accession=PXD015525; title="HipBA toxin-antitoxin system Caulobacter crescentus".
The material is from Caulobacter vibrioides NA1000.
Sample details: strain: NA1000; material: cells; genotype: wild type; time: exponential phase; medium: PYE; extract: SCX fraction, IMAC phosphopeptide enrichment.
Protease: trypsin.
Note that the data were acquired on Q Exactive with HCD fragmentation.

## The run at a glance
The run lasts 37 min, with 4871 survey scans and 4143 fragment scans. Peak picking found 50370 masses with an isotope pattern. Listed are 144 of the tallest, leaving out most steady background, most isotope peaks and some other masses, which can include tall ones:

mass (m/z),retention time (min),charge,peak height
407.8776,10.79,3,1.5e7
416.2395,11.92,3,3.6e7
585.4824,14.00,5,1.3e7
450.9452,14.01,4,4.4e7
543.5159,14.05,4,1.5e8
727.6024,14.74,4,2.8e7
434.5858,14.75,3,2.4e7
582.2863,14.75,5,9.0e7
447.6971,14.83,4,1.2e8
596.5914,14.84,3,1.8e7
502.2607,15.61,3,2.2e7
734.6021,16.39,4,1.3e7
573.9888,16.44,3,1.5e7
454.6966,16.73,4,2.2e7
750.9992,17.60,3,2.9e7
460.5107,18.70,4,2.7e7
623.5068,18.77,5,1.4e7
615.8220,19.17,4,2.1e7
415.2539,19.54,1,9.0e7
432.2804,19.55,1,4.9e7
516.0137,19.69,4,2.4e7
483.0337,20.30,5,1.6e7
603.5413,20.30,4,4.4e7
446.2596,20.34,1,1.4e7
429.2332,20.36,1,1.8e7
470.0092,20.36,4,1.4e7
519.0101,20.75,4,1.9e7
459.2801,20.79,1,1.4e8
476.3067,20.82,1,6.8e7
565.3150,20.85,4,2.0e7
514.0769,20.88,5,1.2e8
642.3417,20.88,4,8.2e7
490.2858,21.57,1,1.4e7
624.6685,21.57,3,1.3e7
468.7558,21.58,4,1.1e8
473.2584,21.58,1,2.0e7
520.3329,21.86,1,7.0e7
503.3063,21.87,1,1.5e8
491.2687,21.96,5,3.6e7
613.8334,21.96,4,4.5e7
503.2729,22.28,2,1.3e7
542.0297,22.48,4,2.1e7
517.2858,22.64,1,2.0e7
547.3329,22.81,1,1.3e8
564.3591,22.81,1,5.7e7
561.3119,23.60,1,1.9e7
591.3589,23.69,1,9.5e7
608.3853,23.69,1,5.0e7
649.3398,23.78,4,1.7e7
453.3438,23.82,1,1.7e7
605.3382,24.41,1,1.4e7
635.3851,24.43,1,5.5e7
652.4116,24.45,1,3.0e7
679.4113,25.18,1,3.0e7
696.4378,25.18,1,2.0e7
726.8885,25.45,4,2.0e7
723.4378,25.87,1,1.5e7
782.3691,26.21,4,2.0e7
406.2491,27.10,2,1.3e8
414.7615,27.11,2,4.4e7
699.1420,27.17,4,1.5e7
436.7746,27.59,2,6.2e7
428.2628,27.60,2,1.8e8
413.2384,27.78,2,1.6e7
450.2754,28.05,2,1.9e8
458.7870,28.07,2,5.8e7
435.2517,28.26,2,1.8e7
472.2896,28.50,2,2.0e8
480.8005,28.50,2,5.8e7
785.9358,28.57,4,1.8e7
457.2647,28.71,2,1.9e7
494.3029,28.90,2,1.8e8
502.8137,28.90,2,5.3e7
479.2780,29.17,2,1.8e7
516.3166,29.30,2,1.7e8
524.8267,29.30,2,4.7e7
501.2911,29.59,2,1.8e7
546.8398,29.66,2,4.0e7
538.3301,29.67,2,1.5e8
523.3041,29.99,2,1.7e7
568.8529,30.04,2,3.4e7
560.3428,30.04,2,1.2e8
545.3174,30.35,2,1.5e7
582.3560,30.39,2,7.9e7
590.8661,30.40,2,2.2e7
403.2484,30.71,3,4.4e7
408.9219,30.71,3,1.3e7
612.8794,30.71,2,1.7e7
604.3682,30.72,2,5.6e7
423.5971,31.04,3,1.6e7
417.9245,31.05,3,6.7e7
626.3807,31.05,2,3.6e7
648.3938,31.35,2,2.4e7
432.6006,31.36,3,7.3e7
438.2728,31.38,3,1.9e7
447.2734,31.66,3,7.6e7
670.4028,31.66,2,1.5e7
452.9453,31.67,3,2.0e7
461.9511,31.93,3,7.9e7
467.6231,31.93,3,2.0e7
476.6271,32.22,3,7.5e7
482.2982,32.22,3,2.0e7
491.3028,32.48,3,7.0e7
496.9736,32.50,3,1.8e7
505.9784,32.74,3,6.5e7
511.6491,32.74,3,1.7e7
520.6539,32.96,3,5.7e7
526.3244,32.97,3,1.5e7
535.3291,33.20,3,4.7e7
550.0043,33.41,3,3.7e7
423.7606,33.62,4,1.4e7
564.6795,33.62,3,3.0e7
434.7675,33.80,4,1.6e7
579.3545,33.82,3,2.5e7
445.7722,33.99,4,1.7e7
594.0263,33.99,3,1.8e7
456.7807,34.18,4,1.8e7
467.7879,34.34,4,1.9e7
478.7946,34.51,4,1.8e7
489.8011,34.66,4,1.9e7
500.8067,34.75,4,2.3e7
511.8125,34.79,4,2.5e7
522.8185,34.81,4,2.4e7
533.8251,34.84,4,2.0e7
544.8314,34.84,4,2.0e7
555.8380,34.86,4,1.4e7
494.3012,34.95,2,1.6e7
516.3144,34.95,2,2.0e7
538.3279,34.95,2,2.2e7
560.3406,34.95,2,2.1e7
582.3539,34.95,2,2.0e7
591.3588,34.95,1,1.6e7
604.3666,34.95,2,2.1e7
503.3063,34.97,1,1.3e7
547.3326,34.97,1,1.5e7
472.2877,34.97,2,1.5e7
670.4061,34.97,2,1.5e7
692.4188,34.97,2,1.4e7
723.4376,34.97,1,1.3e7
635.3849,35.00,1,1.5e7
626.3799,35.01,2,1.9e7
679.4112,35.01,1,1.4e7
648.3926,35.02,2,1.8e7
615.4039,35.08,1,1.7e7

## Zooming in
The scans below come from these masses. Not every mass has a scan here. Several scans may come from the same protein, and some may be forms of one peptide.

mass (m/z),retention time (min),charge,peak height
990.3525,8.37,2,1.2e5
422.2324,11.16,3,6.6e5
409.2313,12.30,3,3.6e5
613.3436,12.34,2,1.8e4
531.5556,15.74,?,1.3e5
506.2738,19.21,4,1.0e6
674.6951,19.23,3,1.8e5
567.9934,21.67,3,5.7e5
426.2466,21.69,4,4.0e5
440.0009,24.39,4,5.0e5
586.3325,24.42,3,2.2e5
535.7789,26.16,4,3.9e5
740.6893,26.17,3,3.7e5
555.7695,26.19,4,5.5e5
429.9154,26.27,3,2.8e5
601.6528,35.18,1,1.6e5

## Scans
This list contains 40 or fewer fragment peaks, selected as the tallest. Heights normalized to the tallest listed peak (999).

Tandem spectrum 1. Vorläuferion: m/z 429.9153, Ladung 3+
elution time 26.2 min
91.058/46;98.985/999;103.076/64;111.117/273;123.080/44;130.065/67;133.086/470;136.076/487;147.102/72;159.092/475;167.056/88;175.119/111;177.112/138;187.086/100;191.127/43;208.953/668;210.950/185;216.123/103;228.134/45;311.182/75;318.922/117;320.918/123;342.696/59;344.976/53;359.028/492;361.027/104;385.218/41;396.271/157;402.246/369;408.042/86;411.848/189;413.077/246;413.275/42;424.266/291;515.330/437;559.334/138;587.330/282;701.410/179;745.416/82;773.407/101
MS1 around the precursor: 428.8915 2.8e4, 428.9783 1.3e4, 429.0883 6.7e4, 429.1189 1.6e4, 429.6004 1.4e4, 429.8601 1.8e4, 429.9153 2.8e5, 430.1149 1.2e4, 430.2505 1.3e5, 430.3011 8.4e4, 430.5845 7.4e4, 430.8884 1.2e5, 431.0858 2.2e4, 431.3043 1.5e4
Putative IDs:
  RPGIYWINLR, near certain, 99%
From: Conserved hypothetical cytosolic protein (CCNA_01139, A0A0H3C6K4)
Peak labels:
* 136.08 = immonium Y
* 159.09 = immonium W
* 515.33 = y4
* 402.25 = y3
* 424.27 = b4
* 587.33 = b5
* 701.41 = y5
* 396.27 = a4
* 559.33 = a5
* 175.12 = y1
* 773.41 = b6
* 745.42 = a6
* 311.18 = b3
* 342.70 = y5-NH3++
* 385.22 = y3-NH3

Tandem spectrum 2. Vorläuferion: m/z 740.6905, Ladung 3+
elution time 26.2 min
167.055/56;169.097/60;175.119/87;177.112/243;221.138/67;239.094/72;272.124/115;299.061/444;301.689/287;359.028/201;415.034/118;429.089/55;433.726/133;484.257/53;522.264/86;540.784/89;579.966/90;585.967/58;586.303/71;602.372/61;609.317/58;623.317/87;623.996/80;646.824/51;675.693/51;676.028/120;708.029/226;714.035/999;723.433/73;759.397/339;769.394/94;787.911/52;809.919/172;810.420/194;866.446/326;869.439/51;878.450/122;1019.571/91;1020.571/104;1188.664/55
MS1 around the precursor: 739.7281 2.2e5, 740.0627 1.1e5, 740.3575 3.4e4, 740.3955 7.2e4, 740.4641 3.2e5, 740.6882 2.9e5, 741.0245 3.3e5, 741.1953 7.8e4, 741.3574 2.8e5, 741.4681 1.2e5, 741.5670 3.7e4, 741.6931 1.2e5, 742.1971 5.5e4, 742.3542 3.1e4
Putative IDs:
  DGVLHT(ph)PKPDCFLDGITRR, very likely, 90%
From: Branched-chain-amino-acid aminotransferase (ilvE, A0A0H3CB77)
Peak labels:
* 759.40 = y13++
* 301.69 = y5++
* 708.03 = prec-H3PO4+++
* 272.12 = b3
* 540.78 = y9++
* 175.12 = y1
* 522.26 = b5
* 602.37 = y5
* 646.82 = y11++
* 869.44 = y15-H3PO4++

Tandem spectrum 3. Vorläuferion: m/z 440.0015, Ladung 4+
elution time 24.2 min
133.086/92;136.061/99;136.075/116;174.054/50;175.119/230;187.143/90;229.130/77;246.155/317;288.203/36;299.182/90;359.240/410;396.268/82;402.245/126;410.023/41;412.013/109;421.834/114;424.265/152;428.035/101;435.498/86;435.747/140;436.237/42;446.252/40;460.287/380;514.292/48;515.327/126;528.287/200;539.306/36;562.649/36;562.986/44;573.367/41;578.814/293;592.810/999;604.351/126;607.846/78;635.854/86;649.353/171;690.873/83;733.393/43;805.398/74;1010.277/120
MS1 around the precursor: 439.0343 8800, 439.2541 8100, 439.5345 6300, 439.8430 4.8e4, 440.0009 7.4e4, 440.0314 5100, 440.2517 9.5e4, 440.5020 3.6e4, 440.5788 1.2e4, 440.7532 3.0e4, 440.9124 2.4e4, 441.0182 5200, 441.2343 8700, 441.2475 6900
Putative IDs:
  AARFPGDRLAELTLAR, near certain, 99%
From: MA superfamily peptidase (CCNA_01122, A0A0H3C6I6)
Peak labels:
* 592.81 = b11++
* 359.24 = y3
* 460.29 = y4
* 246.16 = y2
* 175.12 = y1
* 528.29 = b10++
* 649.35 = b12++
* 435.75 = prec-NH3++++
* 299.18 = b3
* 435.50 = prec-H2O++++
* 690.87 = b13-H2O++
* 607.85 = y11++
* 229.13 = y2-NH3
* 562.99 = y15+++ 13C
* 573.37 = y5
* 446.25 = b4
* 562.65 = y15+++

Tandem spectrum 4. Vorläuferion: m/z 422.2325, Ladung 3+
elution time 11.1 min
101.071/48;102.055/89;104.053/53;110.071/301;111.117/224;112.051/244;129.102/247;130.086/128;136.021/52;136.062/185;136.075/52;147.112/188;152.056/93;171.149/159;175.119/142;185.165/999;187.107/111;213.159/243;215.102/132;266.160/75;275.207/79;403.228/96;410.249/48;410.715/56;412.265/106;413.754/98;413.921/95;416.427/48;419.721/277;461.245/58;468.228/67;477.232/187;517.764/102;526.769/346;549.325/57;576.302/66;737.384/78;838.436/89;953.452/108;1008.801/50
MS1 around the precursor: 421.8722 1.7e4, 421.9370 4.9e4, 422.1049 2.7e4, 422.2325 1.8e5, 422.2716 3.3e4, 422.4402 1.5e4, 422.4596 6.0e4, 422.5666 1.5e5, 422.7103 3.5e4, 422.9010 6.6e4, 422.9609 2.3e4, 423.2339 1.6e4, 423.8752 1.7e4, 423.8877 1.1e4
Putative IDs:
  LVVDTGMHHKK, near certain, 99%
From: Conserved hypothetical cytosolic protein (CCNA_01139, A0A0H3C6K4)
Peak labels:
* 185.17 = a2
* 526.77 = y9++
* 110.07 = immonium H
* 419.72 = y7++
* 129.10 = y1-H2O
* 213.16 = b2
* 147.11 = y1
* 477.23 = y8++
* 215.10 = VD internal
* 130.09 = y1-NH3
* 187.11 = VD-CO internal
* 953.45 = y8
* 412.27 = y3
* 517.76 = y9-H2O++
* 838.44 = y7
* 275.21 = y2
* 737.38 = y6
* 266.16 = HK internal
* 468.23 = y8-H2O++
* 576.30 = y10++
* 549.33 = y4
* 410.72 = y7-H2O++
* 104.05 = immonium M

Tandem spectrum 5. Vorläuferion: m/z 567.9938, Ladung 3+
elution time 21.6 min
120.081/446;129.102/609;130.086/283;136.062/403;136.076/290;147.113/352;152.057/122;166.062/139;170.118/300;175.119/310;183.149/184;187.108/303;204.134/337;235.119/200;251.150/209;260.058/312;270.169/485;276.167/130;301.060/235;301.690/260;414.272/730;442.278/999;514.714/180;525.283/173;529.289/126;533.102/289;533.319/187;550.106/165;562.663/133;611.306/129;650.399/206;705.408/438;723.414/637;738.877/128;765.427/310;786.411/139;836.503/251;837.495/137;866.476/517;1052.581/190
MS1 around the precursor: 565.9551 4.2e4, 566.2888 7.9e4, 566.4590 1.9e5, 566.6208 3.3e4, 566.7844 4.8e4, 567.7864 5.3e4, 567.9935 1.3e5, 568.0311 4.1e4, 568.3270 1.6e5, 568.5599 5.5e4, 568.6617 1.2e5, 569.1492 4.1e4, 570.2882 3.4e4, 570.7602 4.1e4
Putative IDs:
  TRLAPPSLTDVHPLGK, near certain, 99%
From: glutathione transferase (CCNA_03185, A0A0H3CBN5)
Peak labels:
* 442.28 = b4
* 414.27 = y4
* 723.41 = b7
* 129.10 = y1-H2O
* 866.48 = y8
* 270.17 = b5++
* 705.41 = b7-H2O
* 147.11 = y1
* 204.13 = y2
* 765.43 = y7
* 187.11 = y2-NH3
* 130.09 = y1-NH3
* 836.50 = b8
* 650.40 = y6
* 235.12 = HP internal
* 1052.58 = b10
* 525.28 = y10-NH3++
* 276.17 = y5++
* 611.31 = PPSLTD internal

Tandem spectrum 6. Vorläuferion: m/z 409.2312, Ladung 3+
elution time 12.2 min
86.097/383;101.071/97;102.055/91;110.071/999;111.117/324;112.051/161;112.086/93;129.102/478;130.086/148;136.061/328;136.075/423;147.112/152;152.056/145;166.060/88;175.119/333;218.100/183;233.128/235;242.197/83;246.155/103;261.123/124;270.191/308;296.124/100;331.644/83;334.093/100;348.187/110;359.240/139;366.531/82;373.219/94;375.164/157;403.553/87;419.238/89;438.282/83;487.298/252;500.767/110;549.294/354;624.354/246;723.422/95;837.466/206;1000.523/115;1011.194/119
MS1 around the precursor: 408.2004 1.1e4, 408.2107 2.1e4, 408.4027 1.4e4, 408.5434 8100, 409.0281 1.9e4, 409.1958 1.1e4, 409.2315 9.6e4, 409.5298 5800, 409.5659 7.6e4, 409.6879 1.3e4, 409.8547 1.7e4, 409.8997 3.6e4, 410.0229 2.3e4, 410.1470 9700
Putative IDs:
  KPYNVHQIAR, near certain, 99%
From: histidine kinase (CCNA_03675, A0A0H3CCT3)
Peak labels:
* 110.07 = immonium H
* 136.08 = immonium Y
* 86.10 = immonium L/I
* 549.29 = y9++
* 175.12 = y1
* 487.30 = y4
* 624.35 = y5
* 233.13 = PY-CO internal
* 837.47 = y7
* 375.16 = PYN internal
* 359.24 = y3
* 261.12 = PY internal
* 1000.52 = y8
* 500.77 = y8++
* 246.16 = y2
* 101.07 = immonium Q
* 723.42 = y6
* 112.09 = immonium R-NH3
* 419.24 = y7++
* 403.55 = prec-NH3+++
* 366.53 = y9+++

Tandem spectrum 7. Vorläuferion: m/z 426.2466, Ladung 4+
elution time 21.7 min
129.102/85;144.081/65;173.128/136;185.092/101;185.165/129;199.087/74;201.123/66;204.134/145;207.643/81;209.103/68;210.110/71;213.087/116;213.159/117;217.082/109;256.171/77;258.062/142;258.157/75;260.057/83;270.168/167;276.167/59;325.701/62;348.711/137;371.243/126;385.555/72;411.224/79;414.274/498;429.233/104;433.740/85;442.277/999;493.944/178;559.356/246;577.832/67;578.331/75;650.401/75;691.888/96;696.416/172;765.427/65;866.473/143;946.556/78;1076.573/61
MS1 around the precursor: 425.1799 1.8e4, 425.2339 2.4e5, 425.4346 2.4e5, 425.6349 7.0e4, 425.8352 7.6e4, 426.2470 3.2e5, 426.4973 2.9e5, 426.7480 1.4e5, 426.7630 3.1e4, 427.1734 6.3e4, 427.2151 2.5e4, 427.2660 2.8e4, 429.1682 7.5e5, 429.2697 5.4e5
Same neutral mass as scan 5, at another charge and at about the same time. The peaks in common include that scan's b4, b5++, y2, y4, y5++, y6, y7 and y8.
Putative IDs:
  TRLAPPSLTDVHPLGK, near certain, 99%
From: glutathione transferase (CCNA_03185, A0A0H3CBN5)
Peak labels:
* 442.28 = b4
* 414.27 = y4
* 270.17 = b5++
* 204.13 = y2
* 866.47 = y8
* 173.13 = SL-CO internal
* 371.24 = b3
* 217.08 = TD internal
* 429.23 = LTDV internal
* 185.09 = PS internal
* 433.74 = y8++
* 129.10 = y1-H2O
* 258.16 = b2
* 650.40 = y6
* 201.12 = SL internal
* 765.43 = y7
* 325.70 = y6++
* 276.17 = y5++

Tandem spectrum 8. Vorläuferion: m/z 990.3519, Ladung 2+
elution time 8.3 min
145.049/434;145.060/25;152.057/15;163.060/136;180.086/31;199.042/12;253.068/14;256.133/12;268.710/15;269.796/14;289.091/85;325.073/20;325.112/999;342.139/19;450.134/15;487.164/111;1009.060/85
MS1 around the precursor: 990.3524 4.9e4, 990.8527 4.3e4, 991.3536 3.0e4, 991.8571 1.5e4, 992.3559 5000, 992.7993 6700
Putative IDs: none found

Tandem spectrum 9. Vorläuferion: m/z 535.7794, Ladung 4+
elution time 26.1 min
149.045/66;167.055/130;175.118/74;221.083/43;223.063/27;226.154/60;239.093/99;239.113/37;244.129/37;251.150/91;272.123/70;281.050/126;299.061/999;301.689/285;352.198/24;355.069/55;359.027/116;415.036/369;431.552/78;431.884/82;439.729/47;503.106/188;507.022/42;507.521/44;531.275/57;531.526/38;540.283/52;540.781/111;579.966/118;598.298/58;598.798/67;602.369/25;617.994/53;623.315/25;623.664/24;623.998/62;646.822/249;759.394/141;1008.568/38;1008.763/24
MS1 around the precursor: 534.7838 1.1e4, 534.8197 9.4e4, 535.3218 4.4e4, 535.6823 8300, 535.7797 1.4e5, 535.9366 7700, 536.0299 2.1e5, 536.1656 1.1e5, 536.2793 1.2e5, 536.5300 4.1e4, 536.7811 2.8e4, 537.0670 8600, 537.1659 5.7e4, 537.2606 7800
Compared with scan 2, this peptide measures about 79.96 Da lighter. Recurring here: that scan's b3, y1, y5, y5++, y9++, y11++ and y13++.
Putative IDs:
  DGVLHTPKPDCFLDGITRR, very likely, 90%
From: Branched-chain-amino-acid aminotransferase (ilvE, A0A0H3CB77)
Peak labels:
* 301.69 = y5++
* 646.82 = y11++
* 759.39 = y13++
* 540.78 = y9++
* 431.88 = y11+++ 13C
* 431.55 = y11+++
* 175.12 = y1
* 272.12 = b3
* 598.80 = y10++ 13C
* 598.30 = y10++
* 531.28 = prec-H2O++++
* 540.28 = y14+++
* 507.02 = y18++++
* 531.53 = prec-NH3++++
* 244.13 = a3
* 623.32 = b6
* 602.37 = y5
* 623.66 = y16+++
* 352.20 = LHT internal

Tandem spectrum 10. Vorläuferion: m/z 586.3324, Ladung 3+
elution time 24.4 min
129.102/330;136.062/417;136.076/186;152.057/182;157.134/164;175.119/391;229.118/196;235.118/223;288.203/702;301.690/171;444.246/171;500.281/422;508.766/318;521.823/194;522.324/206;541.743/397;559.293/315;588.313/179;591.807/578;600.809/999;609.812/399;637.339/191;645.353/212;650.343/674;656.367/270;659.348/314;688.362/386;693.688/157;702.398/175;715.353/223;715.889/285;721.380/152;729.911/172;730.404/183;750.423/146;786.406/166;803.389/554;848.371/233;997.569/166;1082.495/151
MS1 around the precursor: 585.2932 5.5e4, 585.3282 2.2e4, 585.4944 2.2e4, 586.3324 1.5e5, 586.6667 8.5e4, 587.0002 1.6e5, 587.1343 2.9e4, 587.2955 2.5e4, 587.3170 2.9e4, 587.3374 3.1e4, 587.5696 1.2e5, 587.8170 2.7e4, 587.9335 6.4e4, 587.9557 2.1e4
Putative IDs:
  AARFPGDRLAELTLAR, very likely, 90%
From: MA superfamily peptidase (CCNA_01122, A0A0H3C6I6)
Peak labels:
* 175.12 = y1
* 656.37 = y12++
* 715.35 = b7
* 522.32 = y9++ 13C
* 521.82 = y9++
* 729.91 = y13++

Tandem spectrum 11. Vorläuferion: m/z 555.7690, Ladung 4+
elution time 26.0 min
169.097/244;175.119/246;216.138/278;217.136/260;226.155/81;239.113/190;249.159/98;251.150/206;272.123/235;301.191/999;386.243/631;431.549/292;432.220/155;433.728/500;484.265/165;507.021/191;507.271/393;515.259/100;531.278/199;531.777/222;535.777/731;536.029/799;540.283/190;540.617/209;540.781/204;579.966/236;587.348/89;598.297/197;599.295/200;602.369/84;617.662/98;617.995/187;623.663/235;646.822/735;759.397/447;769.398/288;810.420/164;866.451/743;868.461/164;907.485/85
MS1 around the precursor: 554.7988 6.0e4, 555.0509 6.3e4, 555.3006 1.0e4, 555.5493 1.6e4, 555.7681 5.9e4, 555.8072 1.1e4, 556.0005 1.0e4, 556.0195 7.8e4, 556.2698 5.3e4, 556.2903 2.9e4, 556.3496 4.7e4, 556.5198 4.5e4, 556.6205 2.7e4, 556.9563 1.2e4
The same neutral mass as scan 2, at another charge and at about the same time. Shared peaks include scan 2's b3, y1, y5, y9++, y11++ and y13++.
Putative IDs:
  DGVLHT(ph)PKPDCFLDGITRR, very likely, 85%
From: Branched-chain-amino-acid aminotransferase (ilvE, A0A0H3CB77)
Peak labels:
* 646.82 = y11++
* 759.40 = y13++
* 431.55 = y11+++
* 175.12 = y1
* 272.12 = b3
* 531.78 = y9-H2O++
* 540.78 = y9++
* 531.28 = prec-H3PO4++++
* 598.30 = y10++
* 602.37 = y5

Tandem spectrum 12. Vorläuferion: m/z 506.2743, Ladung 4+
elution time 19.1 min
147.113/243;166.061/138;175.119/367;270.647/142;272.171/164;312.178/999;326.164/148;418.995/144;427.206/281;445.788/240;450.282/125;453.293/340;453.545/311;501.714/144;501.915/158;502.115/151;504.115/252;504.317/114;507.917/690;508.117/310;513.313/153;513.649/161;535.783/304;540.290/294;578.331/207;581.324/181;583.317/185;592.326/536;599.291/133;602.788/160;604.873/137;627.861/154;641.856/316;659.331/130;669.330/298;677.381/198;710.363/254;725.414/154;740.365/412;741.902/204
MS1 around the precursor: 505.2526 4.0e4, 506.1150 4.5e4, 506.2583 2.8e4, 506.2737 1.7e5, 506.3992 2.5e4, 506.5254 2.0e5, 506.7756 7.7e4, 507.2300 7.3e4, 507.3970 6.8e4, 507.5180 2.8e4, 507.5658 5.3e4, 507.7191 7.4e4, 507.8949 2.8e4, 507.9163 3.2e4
Putative IDs:
  KLQEAQRESLVAELDHR, near certain, 99%
From: histidine kinase (CCNA_03675, A0A0H3CCT3)
Peak labels:
* 312.18 = y2
* 592.33 = b10++
* 740.37 = y6
* 175.12 = y1
* 641.86 = b11++
* 535.78 = b9++
* 669.33 = y5
* 540.29 = y4
* 427.21 = y3
* 741.90 = b13++
* 677.38 = b12++
* 583.32 = b10-H2O++
* 326.16 = y5-H2O++
* 270.65 = y4++

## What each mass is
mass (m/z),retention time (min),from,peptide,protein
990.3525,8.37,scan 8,unlabelled,-
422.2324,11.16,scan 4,LVVDTGMHHKK,Conserved hypothetical cytosolic protein (A0A0H3C6K4)
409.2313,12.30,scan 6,KPYNVHQIAR,histidine kinase (A0A0H3CCT3)
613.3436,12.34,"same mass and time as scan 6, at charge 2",KPYNVHQIAR,histidine kinase (A0A0H3CCT3)
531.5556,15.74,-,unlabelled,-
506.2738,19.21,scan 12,KLQEAQRESLVAELDHR,histidine kinase (A0A0H3CCT3)
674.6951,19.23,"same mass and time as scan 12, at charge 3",KLQEAQRESLVAELDHR,histidine kinase (A0A0H3CCT3)
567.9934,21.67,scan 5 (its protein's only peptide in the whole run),TRLAPPSLTDVHPLGK,glutathione transferase (A0A0H3CBN5) (rests on one peptide)
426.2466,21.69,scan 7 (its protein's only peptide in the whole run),TRLAPPSLTDVHPLGK,glutathione transferase (A0A0H3CBN5) (rests on one peptide)
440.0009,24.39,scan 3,AARFPGDRLAELTLAR,MA superfamily peptidase (A0A0H3C6I6)
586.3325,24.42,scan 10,AARFPGDRLAELTLAR,MA superfamily peptidase (A0A0H3C6I6)
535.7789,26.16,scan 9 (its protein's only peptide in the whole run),DGVLHTPKPDCFLDGITRR,ilvE (rests on one peptide)
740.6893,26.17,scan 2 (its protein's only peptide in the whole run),DGVLHT(ph)PKPDCFLDGITRR,ilvE (rests on one peptide)
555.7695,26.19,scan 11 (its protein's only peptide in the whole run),DGVLHT(ph)PKPDCFLDGITRR,ilvE (rests on one peptide)
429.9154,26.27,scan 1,RPGIYWINLR,Conserved hypothetical cytosolic protein (A0A0H3C6K4)
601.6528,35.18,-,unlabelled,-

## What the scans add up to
- Scans 1 and 4: 2 peptides of Conserved hypothetical cytosolic protein (CCNA_01139, A0A0H3C6K4). These scans cover residues 407-416 and 502-512 of its 607 residues.
- Scans 6 and 12: 2 peptides of histidine kinase (CCNA_03675, A0A0H3CCT3). These scans cover residues 270-286 and 594-603 of its 612 residues.